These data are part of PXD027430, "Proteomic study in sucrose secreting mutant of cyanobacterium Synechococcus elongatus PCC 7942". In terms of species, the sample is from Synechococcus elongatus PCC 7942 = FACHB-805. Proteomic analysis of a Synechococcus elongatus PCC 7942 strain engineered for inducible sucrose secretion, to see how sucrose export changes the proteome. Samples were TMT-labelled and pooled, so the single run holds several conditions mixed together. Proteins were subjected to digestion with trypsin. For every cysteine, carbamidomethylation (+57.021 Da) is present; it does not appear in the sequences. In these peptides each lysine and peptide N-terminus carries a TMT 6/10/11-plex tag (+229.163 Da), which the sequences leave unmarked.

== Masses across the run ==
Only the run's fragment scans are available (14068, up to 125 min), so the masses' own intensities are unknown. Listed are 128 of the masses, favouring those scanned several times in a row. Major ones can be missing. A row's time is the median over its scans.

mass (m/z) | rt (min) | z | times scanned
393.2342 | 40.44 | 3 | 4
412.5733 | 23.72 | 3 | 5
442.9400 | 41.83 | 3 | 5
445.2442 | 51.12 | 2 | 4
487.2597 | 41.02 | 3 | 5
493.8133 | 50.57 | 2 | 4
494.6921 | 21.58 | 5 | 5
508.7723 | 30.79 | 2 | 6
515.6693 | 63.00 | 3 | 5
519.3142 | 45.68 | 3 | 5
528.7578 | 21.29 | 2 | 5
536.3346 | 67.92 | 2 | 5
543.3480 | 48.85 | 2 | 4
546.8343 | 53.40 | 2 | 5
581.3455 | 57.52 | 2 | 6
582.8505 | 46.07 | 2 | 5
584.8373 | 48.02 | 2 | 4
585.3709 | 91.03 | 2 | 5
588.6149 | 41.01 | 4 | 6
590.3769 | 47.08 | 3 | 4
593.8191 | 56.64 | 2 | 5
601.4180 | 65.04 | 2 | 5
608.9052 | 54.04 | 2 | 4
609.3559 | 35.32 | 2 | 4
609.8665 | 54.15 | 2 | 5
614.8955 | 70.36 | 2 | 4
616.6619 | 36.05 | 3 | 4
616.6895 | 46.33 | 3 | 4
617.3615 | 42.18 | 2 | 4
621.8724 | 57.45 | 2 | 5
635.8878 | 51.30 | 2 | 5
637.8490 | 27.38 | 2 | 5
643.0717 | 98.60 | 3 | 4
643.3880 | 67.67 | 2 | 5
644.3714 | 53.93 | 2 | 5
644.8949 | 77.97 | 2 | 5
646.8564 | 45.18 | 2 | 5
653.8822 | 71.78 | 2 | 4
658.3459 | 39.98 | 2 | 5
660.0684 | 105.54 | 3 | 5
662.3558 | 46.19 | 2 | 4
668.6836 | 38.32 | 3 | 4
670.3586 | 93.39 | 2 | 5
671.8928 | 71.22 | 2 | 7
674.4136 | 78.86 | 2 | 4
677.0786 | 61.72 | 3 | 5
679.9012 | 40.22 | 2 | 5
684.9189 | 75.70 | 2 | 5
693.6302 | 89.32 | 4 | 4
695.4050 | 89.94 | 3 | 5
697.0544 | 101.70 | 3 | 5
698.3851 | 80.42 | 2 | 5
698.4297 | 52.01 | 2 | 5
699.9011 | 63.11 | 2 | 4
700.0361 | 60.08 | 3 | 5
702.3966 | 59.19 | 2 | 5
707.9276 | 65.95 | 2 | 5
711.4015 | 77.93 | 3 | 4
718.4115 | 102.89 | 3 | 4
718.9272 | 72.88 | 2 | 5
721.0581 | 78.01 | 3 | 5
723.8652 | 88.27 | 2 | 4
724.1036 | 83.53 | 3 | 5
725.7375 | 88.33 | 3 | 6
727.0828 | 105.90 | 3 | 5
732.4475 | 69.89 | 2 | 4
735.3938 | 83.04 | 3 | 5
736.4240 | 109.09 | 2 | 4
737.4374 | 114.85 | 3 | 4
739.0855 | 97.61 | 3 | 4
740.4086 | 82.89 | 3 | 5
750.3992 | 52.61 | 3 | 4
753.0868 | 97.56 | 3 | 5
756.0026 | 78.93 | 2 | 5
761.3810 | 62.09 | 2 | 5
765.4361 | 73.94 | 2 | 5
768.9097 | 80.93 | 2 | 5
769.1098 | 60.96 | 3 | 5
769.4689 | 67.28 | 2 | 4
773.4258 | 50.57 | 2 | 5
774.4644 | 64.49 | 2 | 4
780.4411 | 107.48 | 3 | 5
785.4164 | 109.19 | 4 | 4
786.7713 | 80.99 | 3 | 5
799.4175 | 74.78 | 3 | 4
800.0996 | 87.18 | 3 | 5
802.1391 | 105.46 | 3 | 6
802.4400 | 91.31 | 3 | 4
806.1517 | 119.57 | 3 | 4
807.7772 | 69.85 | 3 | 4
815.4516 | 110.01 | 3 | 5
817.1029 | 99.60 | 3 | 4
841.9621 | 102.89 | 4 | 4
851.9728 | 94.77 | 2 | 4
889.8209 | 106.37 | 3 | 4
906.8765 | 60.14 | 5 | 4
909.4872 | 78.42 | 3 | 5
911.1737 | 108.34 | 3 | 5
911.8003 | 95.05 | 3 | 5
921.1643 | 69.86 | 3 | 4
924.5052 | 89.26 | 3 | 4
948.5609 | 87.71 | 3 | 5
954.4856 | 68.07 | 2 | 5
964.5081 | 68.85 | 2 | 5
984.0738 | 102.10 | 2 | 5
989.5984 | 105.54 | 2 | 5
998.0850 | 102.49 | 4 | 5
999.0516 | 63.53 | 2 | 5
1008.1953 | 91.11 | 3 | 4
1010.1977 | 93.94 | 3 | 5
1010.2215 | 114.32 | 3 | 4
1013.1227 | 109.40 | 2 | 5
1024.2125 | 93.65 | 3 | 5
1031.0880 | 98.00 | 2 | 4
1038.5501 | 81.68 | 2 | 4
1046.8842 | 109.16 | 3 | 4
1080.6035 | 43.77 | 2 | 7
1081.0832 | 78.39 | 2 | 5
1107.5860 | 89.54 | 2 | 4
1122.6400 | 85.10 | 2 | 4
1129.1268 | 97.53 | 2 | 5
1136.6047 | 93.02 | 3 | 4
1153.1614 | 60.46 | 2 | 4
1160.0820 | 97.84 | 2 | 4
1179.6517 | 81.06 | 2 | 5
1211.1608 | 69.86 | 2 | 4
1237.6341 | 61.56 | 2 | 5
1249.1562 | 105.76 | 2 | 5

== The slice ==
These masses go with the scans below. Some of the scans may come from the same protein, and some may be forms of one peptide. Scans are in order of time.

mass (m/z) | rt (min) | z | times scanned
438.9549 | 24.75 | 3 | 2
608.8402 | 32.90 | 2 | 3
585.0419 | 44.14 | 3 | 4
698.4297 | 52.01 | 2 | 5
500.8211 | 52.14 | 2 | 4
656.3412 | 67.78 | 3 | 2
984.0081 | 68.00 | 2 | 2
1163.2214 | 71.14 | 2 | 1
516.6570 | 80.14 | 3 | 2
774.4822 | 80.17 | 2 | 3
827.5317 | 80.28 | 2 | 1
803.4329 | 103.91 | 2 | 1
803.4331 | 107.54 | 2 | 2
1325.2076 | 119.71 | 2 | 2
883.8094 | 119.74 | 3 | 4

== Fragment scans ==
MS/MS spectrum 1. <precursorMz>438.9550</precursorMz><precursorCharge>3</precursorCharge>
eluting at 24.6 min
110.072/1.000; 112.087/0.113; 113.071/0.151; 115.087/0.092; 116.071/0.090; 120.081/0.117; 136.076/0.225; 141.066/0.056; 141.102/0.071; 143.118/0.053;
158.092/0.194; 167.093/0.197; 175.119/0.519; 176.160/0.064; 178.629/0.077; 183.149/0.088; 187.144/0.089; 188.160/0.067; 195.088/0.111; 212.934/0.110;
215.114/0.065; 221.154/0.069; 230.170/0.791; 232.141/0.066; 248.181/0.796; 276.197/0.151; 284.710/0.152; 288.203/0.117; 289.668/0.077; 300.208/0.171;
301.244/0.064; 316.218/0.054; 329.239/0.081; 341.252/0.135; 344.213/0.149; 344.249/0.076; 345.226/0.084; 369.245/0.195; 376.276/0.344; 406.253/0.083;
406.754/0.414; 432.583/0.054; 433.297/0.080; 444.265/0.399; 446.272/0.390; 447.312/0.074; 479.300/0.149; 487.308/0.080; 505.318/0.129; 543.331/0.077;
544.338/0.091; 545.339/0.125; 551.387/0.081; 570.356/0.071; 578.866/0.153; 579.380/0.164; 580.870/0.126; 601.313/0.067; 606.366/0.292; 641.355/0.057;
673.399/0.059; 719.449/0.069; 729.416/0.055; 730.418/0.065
Candidate: RPIITEK (confidence 90%)
Source protein: Large ribosomal subunit protein uL23 (rplW, Q31L09)
Identified fragments: 112.087: imm. R-NH3 | 230.170: intact tag | 376.276: y1 | 487.308: y2-H2O | 505.318: y2 | 579.380: b3-NH3 | 606.366: y3 | 719.449: y4

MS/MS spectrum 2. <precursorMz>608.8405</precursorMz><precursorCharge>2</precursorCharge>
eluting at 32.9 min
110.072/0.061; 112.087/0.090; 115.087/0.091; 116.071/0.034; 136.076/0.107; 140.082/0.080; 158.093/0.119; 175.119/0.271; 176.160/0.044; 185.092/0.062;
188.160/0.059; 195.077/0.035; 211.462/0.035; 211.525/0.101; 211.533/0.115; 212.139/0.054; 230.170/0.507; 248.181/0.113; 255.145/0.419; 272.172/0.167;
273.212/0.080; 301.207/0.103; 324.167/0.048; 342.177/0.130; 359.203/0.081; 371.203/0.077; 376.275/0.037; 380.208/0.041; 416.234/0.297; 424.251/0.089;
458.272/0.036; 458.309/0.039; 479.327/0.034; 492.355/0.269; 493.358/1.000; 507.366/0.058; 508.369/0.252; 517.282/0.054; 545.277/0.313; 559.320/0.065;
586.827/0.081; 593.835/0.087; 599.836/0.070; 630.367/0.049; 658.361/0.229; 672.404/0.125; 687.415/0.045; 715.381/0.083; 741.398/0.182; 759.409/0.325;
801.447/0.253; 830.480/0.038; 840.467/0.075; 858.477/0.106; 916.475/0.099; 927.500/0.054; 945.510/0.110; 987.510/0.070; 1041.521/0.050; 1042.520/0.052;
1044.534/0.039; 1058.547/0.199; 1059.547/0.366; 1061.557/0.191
Candidate: ADEITVSPR (confidence 99%)
Source protein: Photosystem I reaction center subunit III (psaF, P31083)
Identified fragments: 112.087: imm. R-NH3 | 158.093: y1-NH3 | 175.119: y1 | 185.092: int(SP) | 230.170: intact tag | 255.145: y2-NH3 | 272.172: y2 | 273.212: a1 | 301.207: b1 | 342.177: y3-NH3 | 359.203: y3 | 416.234: b2 | 458.272: y4 | 517.282: a3 | 545.277: b3 | 559.320: y5 | 599.836: p-H2O++ | 630.367: a4 | 658.361: b4 | 672.404: y6 | 741.398: b5-H2O | 759.409: b5 | 801.447: y7 | 830.480: a6 | 840.467: b6-H2O | 858.477: b6 | 916.475: y8 | 927.500: b7-H2O | 945.510: b7

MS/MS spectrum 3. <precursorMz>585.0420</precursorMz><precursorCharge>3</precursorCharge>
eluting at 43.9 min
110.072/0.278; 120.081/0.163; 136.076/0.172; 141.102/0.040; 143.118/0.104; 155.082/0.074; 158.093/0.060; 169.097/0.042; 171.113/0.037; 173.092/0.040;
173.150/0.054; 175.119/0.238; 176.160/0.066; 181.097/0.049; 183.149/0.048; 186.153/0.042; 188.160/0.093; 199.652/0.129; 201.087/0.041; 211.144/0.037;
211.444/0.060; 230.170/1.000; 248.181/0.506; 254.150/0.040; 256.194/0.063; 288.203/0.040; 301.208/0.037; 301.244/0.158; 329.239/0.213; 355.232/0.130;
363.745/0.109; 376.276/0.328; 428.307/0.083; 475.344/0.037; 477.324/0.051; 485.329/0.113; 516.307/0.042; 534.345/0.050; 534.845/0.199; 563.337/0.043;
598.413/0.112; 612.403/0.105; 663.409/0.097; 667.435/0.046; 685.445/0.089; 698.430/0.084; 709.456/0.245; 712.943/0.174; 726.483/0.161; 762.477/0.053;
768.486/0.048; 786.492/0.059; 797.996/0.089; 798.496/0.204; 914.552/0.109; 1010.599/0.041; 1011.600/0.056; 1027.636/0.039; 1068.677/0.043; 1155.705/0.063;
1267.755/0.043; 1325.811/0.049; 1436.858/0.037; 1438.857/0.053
Candidate: VVGLSTQLPPRK (confidence 99%)
Source protein: Large ribosomal subunit protein uL23 (rplW, Q31L09)
Identified fragments: 230.170: intact tag | 301.244: a1 | 329.239: b1 | 355.232: y4-NH3++ | 363.745: y4++ | 376.276: y1 | 428.307: b2 | 485.329: b3 | 534.845: y7++ | 598.413: b4 | 612.403: y3-NH3 | 663.409: y10++ | 667.435: b5-H2O | 685.445: b5 | 709.456: y4-NH3 | 712.943: y11++ | 726.483: y4 | 768.486: b6-H2O | 786.492: b6 | 914.552: b7 | 1027.636: b8 | 1068.677: y7 | 1155.705: y8 | 1325.811: y10

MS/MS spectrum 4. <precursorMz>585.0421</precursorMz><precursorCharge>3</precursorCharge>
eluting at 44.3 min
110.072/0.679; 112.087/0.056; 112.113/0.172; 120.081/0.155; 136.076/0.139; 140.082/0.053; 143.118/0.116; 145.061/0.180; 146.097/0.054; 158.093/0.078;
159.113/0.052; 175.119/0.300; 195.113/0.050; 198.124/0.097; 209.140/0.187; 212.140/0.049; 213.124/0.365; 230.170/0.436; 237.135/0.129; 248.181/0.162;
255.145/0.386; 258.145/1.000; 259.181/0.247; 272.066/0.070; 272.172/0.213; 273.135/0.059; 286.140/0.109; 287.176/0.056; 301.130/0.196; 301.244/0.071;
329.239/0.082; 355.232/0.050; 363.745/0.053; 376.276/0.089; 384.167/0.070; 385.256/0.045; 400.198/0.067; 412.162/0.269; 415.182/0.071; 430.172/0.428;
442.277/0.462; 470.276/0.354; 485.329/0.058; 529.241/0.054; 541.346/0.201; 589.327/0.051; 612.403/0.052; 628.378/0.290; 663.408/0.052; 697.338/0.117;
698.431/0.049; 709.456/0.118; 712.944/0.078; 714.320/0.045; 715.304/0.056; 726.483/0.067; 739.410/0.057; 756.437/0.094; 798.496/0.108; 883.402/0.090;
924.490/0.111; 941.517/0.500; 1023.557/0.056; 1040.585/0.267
The same precursor as scan 3 and at about the same time. Recurring here: that scan's b1, b3, y1, y4, y4++, y10++ and y11++.
Candidate: VVGLSTQLPPRK (confidence 90%)
Source protein: Large ribosomal subunit protein uL23 (rplW, Q31L09)
Identified fragments: 112.087: imm. R-NH3 | 230.170: intact tag | 301.244: a1 | 329.239: b1 | 355.232: y4-NH3++ | 363.745: y4++ | 376.276: y1 | 485.329: b3 | 612.403: y3-NH3 | 663.408: y10++ | 709.456: y4-NH3 | 712.944: y11++ | 726.483: y4

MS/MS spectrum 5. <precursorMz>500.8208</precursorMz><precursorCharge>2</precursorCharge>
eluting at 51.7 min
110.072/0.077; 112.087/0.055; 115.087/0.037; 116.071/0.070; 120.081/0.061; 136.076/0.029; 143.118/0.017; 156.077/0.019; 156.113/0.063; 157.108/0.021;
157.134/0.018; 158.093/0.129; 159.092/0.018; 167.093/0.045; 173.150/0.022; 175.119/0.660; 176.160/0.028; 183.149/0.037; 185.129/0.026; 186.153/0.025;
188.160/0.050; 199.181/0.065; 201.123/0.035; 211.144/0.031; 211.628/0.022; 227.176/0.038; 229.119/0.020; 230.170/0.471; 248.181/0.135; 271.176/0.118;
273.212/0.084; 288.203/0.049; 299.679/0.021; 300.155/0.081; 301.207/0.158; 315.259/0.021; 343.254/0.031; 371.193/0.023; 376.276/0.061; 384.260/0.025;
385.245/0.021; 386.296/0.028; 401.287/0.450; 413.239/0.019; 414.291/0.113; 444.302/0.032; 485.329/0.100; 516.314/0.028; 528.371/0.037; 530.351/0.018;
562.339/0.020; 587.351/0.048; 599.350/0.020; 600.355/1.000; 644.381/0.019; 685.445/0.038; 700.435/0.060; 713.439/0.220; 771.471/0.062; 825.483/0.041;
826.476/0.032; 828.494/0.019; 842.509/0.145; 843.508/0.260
Candidate: ALADIIR (confidence 99%)
Source protein: Large ribosomal subunit protein uL23 (rplW, Q31L09)
Identified fragments: 112.087: imm. R-NH3 | 157.108: y1-H2O | 157.134: int(LA-CO) | 158.093: y1-NH3 | 175.119: y1 | 185.129: int(LA) | 199.181: int(II-CO) | 201.123: int(DI-CO) | 227.176: int(II) | 229.119: int(DI) | 230.170: intact tag | 271.176: y2-NH3 | 273.212: a1 | 288.203: y2 | 300.155: int(LAD) | 301.207: b1 | 384.260: y3-NH3 | 386.296: a2 | 401.287: y3 | 413.239: int(LADI) | 414.291: b2 | 485.329: b3 | 516.314: y4 | 587.351: y5 | 600.355: b4 | 685.445: a5 | 700.435: y6 | 713.439: b5

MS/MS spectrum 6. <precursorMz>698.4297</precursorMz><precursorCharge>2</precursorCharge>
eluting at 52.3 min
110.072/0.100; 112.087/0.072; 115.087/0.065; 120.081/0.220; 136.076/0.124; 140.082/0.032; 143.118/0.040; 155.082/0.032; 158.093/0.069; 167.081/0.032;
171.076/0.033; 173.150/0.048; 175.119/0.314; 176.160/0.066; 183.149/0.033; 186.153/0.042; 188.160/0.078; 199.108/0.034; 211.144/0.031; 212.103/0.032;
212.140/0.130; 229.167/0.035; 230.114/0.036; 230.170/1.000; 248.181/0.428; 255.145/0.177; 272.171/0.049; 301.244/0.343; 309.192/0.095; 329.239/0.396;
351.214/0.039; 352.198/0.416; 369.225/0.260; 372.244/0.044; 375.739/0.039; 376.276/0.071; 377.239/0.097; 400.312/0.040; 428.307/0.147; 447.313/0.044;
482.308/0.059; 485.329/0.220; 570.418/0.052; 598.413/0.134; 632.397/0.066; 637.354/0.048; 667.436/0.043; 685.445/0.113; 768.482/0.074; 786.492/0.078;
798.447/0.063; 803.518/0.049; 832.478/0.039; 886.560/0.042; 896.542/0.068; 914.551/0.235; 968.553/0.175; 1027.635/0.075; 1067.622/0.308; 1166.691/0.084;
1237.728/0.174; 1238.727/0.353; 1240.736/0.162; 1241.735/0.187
Against scan 3, this peptide measures about 357.26 Da lighter. The peaks in common include scan 3's b1, b2, b3, b4, b5, b6, b7 and b8. Shifted by that mass: that scan's y4 to 369.225 (y3 here), y8 to 798.447 (y7 here), y10 to 968.553 (y9 here).
Candidate: VVGLSTQLPPR (confidence 99%)
Source protein: Large ribosomal subunit protein uL23 (rplW, Q31L09)
Identified fragments: 112.087: imm. R-NH3 | 158.093: y1-NH3 | 175.119: y1 | 183.149: int(LP-CO) | 211.144: int(LP) | 212.103: int(TQ-H2O) | 230.114: int(TQ) | 230.170: intact tag | 255.145: y2-NH3 | 272.171: y2 | 301.244: a1 | 329.239: b1 | 351.214: y3-H2O | 352.198: y3-NH3 | 369.225: y3 | 400.312: a2 | 428.307: b2 | 482.308: y4 | 485.329: b3 | 570.418: a4 | 598.413: b4 | 667.436: b5-H2O | 685.445: b5 | 768.482: b6-H2O | 786.492: b6 | 798.447: y7 | 886.560: a7 | 896.542: b7-H2O | 914.551: b7 | 968.553: y9 | 1027.635: b8 | 1067.622: y10

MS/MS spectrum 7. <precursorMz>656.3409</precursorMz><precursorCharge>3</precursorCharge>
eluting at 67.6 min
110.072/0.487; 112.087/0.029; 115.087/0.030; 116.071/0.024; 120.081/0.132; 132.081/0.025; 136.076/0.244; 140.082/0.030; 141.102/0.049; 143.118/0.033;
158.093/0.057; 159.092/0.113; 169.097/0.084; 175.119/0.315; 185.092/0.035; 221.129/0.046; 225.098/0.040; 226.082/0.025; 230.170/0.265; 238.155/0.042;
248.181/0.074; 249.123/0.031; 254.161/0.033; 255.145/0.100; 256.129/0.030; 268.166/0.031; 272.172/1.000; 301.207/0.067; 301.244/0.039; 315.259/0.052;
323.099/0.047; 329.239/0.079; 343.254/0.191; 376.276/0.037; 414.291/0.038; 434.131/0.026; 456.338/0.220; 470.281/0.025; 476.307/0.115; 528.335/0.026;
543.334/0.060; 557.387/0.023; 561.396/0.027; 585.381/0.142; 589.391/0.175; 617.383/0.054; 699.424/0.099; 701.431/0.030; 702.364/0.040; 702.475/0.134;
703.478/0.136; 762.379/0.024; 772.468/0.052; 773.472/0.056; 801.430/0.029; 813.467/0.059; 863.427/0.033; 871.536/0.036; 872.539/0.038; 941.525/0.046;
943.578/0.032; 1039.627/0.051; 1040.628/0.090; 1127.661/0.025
Candidate: LLENNQYTFEVDPR (confidence 99%)
Source protein: Large ribosomal subunit protein uL23 (rplW, Q31L09)
Identified fragments: 112.087: imm. R-NH3 | 120.081: imm. F | 136.076: imm. Y | 158.093: y1-NH3 | 175.119: y1 | 221.129: int(TF-CO) | 230.170: intact tag | 249.123: int(TF) | 254.161: y2-H2O | 255.145: y2-NH3 | 272.172: y2 | 315.259: a1 | 343.254: b1 | 456.338: b2 | 557.387: a3 | 585.381: b3 | 699.424: b4 | 762.379: y6 | 813.467: b5 | 863.427: y7 | 941.525: b6
Likely co-fragmented peptide: VFLLHSPAVASVQVLR (3+, m/z 655.73): 476.307: b2 | 589.391: b3 | 701.431: y6 | 702.475: b4 | 772.468: y7 | 871.536: y8 | 1039.627: y10

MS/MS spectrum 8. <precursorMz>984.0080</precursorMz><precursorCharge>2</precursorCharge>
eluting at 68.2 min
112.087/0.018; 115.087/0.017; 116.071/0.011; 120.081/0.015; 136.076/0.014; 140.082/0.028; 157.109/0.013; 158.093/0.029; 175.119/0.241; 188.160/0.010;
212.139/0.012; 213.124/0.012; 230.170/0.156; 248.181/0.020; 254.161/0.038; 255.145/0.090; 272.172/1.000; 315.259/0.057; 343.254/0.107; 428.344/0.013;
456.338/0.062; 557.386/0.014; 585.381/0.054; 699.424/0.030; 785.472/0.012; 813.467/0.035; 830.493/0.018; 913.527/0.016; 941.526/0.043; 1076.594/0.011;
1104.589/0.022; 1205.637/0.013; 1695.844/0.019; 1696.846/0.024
The same neutral mass as scan 7, in a different charge state. Shared peaks include scan 7's b1, b2, b3, b4, b5, b6, y1 and y2.
Candidate: LLENNQYTFEVDPR (confidence 99%)
Source protein: Large ribosomal subunit protein uL23 (rplW, Q31L09)
Identified fragments: 112.087: imm. R-NH3 | 120.081: imm. F | 136.076: imm. Y | 157.109: y1-H2O | 158.093: y1-NH3 | 175.119: y1 | 230.170: intact tag | 254.161: y2-H2O | 255.145: y2-NH3 | 272.172: y2 | 315.259: a1 | 343.254: b1 | 428.344: a2 | 456.338: b2 | 557.386: a3 | 585.381: b3 | 699.424: b4 | 785.472: a5 | 813.467: b5 | 913.527: a6 | 941.526: b6 | 1076.594: a7 | 1104.589: b7 | 1205.637: b8 | 1695.844: b12 | 1696.846: b12 iso1

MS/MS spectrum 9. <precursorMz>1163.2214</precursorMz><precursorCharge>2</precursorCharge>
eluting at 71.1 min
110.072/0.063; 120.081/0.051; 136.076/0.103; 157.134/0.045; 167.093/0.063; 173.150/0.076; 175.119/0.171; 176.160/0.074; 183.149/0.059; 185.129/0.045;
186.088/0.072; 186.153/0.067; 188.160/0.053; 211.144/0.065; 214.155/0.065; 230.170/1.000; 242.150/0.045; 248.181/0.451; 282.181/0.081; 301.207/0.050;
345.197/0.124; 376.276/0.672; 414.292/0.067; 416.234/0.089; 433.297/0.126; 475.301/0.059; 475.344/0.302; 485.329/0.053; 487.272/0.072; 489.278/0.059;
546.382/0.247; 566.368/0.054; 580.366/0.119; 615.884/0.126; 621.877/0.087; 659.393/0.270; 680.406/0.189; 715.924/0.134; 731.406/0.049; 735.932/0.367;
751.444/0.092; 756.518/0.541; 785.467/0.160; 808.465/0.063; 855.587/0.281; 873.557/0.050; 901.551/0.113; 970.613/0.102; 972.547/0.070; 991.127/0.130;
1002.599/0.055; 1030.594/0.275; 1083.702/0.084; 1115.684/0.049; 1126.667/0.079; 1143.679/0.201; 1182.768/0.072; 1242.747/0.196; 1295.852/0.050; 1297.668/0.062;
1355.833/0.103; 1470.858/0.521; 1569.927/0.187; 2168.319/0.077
Candidate: DAAGKEIVIDVPLAVK (confidence 99%)
Source protein: Photosystem I reaction center subunit III (psaF, P31083)
Identified fragments: 157.134: int(LA-CO) | 183.149: int(PL-CO) | 185.129: int(LA) | 211.144: int(PL) | 230.170: intact tag | 282.181: int(PLA) | 345.197: b1 | 376.276: y1 | 416.234: b2 | 475.344: y2 | 487.272: b3 | 546.382: y3 | 621.877: b8++ | 735.932: b10++ | 756.518: y5 | 785.467: b11++ | 855.587: y6 | 873.557: a5 | 901.551: b5 | 970.613: y7 | 991.127: y15++ | 1002.599: a6 | 1030.594: b6 | 1083.702: y8 | 1115.684: a7 | 1143.679: b7 | 1182.768: y9 | 1242.747: b8 | 1295.852: y10 | 1355.833: b9 | 1470.858: b10 | 1569.927: b11

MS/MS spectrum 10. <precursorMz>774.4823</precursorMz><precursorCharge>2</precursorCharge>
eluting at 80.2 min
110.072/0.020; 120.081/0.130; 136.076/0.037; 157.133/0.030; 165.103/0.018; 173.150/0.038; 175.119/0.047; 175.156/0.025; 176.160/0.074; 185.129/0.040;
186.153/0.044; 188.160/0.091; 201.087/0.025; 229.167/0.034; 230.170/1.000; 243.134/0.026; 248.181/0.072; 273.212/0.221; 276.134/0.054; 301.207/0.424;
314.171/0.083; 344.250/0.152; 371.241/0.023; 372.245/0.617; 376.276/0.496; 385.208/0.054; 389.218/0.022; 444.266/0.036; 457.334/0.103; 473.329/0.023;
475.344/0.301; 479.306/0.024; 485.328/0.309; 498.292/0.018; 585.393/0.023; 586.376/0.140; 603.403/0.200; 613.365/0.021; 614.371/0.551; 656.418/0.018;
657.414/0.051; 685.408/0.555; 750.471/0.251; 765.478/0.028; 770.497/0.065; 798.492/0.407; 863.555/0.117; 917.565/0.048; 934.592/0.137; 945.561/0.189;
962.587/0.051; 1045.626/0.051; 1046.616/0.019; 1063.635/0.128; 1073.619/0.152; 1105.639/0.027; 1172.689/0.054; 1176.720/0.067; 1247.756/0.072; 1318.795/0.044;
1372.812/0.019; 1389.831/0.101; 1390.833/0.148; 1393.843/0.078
Candidate: AAIEALFQVK (confidence 99%)
Source protein: Large ribosomal subunit protein uL23 (rplW, Q31L09)
Identified fragments: 120.081: imm. F | 157.133: int(AI-CO) | 185.129: int(AI) | 201.087: int(EA) | 230.170: intact tag | 243.134: int(IE) | 273.212: a1 | 276.134: int(FQ) | 301.207: b1 | 314.171: int(AIE) | 344.250: a2 | 372.245: b2 | 376.276: y1 | 385.208: int(AIEA) | 389.218: int(LFQ) | 457.334: a3 | 475.344: y2 | 485.328: b3 | 585.393: y3-H2O | 586.376: y3-NH3 | 603.403: y3 | 614.371: b4 | 657.414: a5 | 685.408: b5 | 750.471: y4 | 765.478: p-H2O++ | 770.497: a6 | 798.492: b6 | 863.555: y5 | 917.565: y6-NH3 | 934.592: y6 | 945.561: b7 | 1045.626: y7-H2O | 1046.616: y7-NH3 | 1063.635: y7 | 1073.619: b8 | 1172.689: b9 | 1176.720: y8 | 1247.756: y9

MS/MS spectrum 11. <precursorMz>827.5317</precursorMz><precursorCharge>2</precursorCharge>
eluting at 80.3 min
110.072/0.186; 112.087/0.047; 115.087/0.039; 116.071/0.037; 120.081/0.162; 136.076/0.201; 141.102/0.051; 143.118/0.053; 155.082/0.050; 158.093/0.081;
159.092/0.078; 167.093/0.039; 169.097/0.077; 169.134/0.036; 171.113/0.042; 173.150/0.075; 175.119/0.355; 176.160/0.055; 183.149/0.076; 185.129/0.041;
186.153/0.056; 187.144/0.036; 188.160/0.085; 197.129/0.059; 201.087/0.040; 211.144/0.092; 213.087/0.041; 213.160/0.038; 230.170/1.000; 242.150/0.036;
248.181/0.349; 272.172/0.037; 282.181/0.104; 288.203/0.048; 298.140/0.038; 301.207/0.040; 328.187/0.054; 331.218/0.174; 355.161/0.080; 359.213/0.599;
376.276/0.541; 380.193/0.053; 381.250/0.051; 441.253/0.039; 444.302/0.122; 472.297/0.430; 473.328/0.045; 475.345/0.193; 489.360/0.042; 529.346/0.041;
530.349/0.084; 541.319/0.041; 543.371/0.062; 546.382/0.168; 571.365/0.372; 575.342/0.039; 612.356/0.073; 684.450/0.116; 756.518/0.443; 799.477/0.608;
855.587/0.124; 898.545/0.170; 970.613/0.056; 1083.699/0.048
Against scan 9, the neutral mass is about 671.38 Da lighter. Recurring here: that scan's y1, y2, y3, y5, y6, y7 and y8. Shifted by that mass: scan 9's b6 to 359.213 (b1 here), b7 to 472.297 (b2 here), b8 to 571.365 (b3 here), b9 to 684.450 (b4 here), b10 to 799.477 (b5 here).
Candidate: EIVIDVPLAVK (confidence 99%)
Source protein: Photosystem I reaction center subunit III (psaF, P31083)
Identified fragments: 143.118: int(AV-CO) | 169.134: int(VP-CO) | 171.113: int(AV) | 183.149: int(PL-CO) | 185.129: int(LA) | 197.129: int(VP) | 211.144: int(PL) | 213.160: int(IV) | 230.170: intact tag | 282.181: int(PLA) | 328.187: int(VID) | 331.218: a1 | 359.213: b1 | 376.276: y1 | 381.250: int(VPLA) | 444.302: a2 | 472.297: b2 | 475.345: y2 | 543.371: a3 | 546.382: y3 | 571.365: b3 | 684.450: b4 | 756.518: y5 | 799.477: b5 | 855.587: y6 | 898.545: b6 | 970.613: y7 | 1083.699: y8

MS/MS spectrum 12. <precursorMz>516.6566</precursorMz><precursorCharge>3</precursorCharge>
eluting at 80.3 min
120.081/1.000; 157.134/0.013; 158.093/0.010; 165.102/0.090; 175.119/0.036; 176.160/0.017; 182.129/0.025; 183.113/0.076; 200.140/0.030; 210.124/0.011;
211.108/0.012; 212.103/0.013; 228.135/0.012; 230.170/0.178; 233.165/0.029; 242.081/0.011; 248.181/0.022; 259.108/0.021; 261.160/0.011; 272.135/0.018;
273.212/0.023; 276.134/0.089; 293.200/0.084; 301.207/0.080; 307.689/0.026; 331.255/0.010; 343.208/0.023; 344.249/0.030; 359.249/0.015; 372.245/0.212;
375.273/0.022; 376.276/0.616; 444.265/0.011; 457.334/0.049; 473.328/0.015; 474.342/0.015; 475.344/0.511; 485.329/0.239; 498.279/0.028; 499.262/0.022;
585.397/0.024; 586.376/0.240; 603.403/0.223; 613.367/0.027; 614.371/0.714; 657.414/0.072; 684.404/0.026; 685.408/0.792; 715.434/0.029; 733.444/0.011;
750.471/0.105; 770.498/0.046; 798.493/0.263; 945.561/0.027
Same neutral mass as scan 10, in a different charge state and at about the same time. Recurring here: that scan's b4, b5, b6, b7, y1, y2, y3 and y4.
Candidate: AAIEALFQVK (confidence 99%)
Source protein: Large ribosomal subunit protein uL23 (rplW, Q31L09)
Identified fragments: 120.081: imm. F | 200.140: int(QV-CO) | 228.135: int(QV) | 230.170: intact tag | 233.165: int(LF-CO) | 261.160: int(LF) | 273.212: a1 | 276.134: int(FQ) | 301.207: b1 | 344.249: a2 | 359.249: y1-NH3 | 372.245: b2 | 376.276: y1 | 457.334: a3 | 475.344: y2 | 485.329: b3 | 585.397: y3-H2O | 586.376: y3-NH3 | 603.403: y3 | 614.371: b4 | 657.414: a5 | 685.408: b5 | 733.444: y4-NH3 | 750.471: y4 | 770.498: a6 | 798.493: b6 | 945.561: b7

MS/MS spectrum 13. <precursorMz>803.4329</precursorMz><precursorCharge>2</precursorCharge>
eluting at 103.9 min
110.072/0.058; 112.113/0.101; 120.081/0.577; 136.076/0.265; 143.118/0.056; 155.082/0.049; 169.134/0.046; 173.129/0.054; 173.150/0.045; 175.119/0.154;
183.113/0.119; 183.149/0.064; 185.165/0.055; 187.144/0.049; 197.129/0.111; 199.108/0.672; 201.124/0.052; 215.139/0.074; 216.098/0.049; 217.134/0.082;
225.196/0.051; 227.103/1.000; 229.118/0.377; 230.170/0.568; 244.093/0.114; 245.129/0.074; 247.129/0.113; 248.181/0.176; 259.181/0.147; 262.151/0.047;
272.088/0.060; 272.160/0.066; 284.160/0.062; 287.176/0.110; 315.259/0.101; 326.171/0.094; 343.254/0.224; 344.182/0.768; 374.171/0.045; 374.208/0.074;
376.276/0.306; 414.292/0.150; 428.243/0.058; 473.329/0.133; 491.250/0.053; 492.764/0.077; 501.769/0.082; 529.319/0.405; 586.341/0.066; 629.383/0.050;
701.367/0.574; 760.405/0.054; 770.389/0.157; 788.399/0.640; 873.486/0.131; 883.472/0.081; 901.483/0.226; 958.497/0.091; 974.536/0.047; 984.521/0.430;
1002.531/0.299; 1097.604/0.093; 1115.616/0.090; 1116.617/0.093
Candidate: LADGDSITLFPEV (confidence 99%)
Source protein: Large ribosomal subunit protein uL23 (rplW, Q31L09)
Identified fragments: 120.081: imm. F | 173.129: int(SI-CO) | 183.113: int(SI-H2O) | 187.144: int(IT-CO) | 197.129: int(IT-H2O) | 199.108: int(PE-CO) | 201.124: int(SI) | 215.139: int(IT) | 217.134: int(FP-CO) | 227.103: int(PE) | 229.118: y2-H2O | 230.170: intact tag | 244.093: int(ADG) | 245.129: int(FP) | 247.129: y2 | 315.259: a1 | 326.171: y3-H2O | 343.254: b1 | 344.182: y3 | 374.171: int(FPE) | 414.292: b2 | 491.250: y4 | 529.319: b3 | 586.341: b4 | 701.367: b5 | 760.405: a6 | 770.389: b6-H2O | 788.399: b6 | 873.486: a7 | 883.472: b7-H2O | 901.483: b7 | 974.536: a8 | 984.521: b8-H2O | 1002.531: b8 | 1097.604: b9-H2O | 1115.616: b9 | 1116.617: b9 iso1

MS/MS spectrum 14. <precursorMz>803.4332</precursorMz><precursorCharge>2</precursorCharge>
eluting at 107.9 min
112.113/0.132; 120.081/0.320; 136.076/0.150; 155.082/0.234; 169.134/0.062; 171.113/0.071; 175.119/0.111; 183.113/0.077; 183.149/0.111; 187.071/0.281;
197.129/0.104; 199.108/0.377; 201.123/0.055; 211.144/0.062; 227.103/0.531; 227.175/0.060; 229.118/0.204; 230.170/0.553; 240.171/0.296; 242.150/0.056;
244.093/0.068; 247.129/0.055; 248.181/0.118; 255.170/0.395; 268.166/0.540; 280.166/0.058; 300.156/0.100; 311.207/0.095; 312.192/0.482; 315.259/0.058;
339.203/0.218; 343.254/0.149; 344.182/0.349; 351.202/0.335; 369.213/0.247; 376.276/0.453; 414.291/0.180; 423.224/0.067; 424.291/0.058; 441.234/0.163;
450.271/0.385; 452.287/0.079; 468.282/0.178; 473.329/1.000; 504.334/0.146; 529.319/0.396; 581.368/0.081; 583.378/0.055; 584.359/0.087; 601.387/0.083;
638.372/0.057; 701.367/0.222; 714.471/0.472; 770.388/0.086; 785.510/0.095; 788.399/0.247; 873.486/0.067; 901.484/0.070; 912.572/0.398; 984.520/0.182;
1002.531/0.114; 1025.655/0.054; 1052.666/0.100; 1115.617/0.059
The same precursor as scan 13, but 4 min later. The peaks in common include scan 13's b3, b5, b6, b7, b8, b9, y2 and y3.
Candidate: LADGDSITLFPEV (confidence 99%)
Source protein: Large ribosomal subunit protein uL23 (rplW, Q31L09)
Identified fragments: 120.081: imm. F | 229.118: y2-H2O | 230.170: intact tag | 244.093: int(ADG) | 247.129: y2 | 315.259: a1 | 343.254: b1 | 344.182: y3 | 414.291: b2 | 529.319: b3 | 701.367: b5 | 770.388: b6-H2O | 788.399: b6 | 873.486: a7 | 901.484: b7 | 984.520: b8-H2O | 1002.531: b8 | 1115.617: b9

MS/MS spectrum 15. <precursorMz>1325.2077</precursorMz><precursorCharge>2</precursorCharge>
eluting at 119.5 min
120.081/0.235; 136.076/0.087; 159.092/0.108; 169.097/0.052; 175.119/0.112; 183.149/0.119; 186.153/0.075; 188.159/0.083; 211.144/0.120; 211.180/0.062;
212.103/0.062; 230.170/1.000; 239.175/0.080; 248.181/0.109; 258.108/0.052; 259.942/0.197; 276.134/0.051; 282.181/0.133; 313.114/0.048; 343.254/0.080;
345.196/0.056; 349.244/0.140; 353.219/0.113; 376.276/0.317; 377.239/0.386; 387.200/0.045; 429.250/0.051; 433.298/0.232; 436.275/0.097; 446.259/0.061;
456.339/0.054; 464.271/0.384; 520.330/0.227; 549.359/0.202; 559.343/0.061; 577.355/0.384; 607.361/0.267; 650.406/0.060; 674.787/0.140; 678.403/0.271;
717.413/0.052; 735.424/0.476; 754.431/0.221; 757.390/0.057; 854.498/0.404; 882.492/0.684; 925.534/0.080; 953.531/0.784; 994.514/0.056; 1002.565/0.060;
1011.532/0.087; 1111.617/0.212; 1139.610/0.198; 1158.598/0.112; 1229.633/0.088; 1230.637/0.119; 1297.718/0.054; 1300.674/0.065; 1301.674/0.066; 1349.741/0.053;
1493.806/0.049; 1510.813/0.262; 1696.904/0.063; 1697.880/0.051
Candidate: FSLTGFAWPLAAFQEFSSGK (confidence 99%)
Source protein: Photosystem I reaction center subunit III (psaF, P31083)
Identified fragments: 120.081: imm. F | 159.092: imm. W | 183.149: int(PL-CO) | 211.144: int(PL) | 230.170: intact tag | 258.108: int(QE) | 276.134: int(FQ) | 282.181: int(PLA) | 349.244: a1 | 353.219: int(PLAA) | 376.276: y1 | 377.239: b1 | 433.298: y2 | 436.275: a2 | 446.259: b2-H2O | 464.271: b2 | 520.330: y3 | 549.359: a3 | 559.343: b3-H2O | 577.355: b3 | 607.361: y4 | 650.406: a4 | 678.403: b4 | 717.413: b5-H2O | 735.424: b5 | 754.431: y5 | 854.498: a6 | 882.492: b6 | 925.534: a7 | 953.531: b7 | 994.514: y7-NH3 | 1011.532: y7 | 1111.617: a8 | 1139.610: b8 | 1158.598: y8 | 1229.633: y9 | 1230.637: y9 iso1 | 1300.674: y10 | 1301.674: y10 iso1 | 1349.741: b10 | 1510.813: y12 | 1696.904: y13

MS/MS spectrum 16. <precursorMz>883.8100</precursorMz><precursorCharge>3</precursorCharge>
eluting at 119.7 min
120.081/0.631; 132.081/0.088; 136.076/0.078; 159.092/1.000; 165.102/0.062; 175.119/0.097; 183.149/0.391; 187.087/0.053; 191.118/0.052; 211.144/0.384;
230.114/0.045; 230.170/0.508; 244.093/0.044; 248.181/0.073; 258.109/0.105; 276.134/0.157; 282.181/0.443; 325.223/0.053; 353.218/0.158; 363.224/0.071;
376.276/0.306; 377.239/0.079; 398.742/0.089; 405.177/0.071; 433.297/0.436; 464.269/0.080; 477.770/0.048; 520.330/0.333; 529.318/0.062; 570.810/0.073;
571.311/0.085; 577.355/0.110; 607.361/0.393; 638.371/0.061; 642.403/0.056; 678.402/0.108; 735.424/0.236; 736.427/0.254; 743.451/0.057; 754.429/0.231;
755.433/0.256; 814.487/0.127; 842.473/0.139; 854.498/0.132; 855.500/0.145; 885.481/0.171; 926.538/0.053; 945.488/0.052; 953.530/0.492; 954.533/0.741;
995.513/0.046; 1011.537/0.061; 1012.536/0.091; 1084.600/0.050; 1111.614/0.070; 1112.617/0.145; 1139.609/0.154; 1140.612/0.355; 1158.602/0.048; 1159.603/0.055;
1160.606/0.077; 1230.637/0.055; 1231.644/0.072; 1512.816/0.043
The same neutral mass as scan 15, at another charge and at about the same time. The peaks in common include that scan's b8, y1, y2, y3, y4, y5, y7 and y8.
Candidate: FSLTGFAWPLAAFQEFSSGK (confidence 99%)
Source protein: Photosystem I reaction center subunit III (psaF, P31083)
Identified fragments: 120.081: imm. F | 159.092: imm. W | 183.149: int(PL-CO) | 211.144: int(PL) | 230.114: int(QE-CO) | 230.170: intact tag | 258.109: int(QE) | 276.134: int(FQ) | 282.181: int(PLA) | 353.218: int(PLAA) | 376.276: y1 | 377.239: b1 | 405.177: int(FQE) | 433.297: y2 | 464.269: b2 | 520.330: y3 | 577.355: b3 | 607.361: y4 | 678.402: b4 | 735.424: b5 | 754.429: y5 | 953.530: b7 | 1011.537: y7 | 1111.614: a8 | 1139.609: b8 | 1158.602: y8 | 1159.603: y8 iso1 | 1160.606: y8 iso2

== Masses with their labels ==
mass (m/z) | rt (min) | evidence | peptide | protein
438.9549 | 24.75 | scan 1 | RPIITEK | rplW
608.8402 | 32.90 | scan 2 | ADEITVSPR | psaF
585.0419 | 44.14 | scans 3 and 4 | VVGLSTQLPPRK | rplW
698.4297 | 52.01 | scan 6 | VVGLSTQLPPR | rplW
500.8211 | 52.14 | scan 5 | ALADIIR | rplW
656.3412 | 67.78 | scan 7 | LLENNQYTFEVDPR | rplW
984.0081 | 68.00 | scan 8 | LLENNQYTFEVDPR | rplW
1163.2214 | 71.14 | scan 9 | DAAGKEIVIDVPLAVK | psaF
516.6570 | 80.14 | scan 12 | AAIEALFQVK | rplW
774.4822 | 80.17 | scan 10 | AAIEALFQVK | rplW
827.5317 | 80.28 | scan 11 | EIVIDVPLAVK | psaF
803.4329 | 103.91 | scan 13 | LADGDSITLFPEV | rplW
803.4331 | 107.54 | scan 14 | LADGDSITLFPEV | rplW
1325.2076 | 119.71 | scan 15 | FSLTGFAWPLAAFQEFSSGK | psaF
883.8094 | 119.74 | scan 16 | FSLTGFAWPLAAFQEFSSGK | psaF

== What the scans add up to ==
- Scans 1, 3, 4, 5, 6, 7, 8, 10, 12, 13 and 14: 7 peptides of Large ribosomal subunit protein uL23 (rplW, Q31L09). These scans cover residues 8-21, 25-38, 46-67 and 88-100 of its 100 residues.
- Scans 2, 9, 11, 15 and 16: 4 peptides of Photosystem I reaction center subunit III (psaF, P31083). These scans cover residues 111-146 and 151-159 of its 159 residues.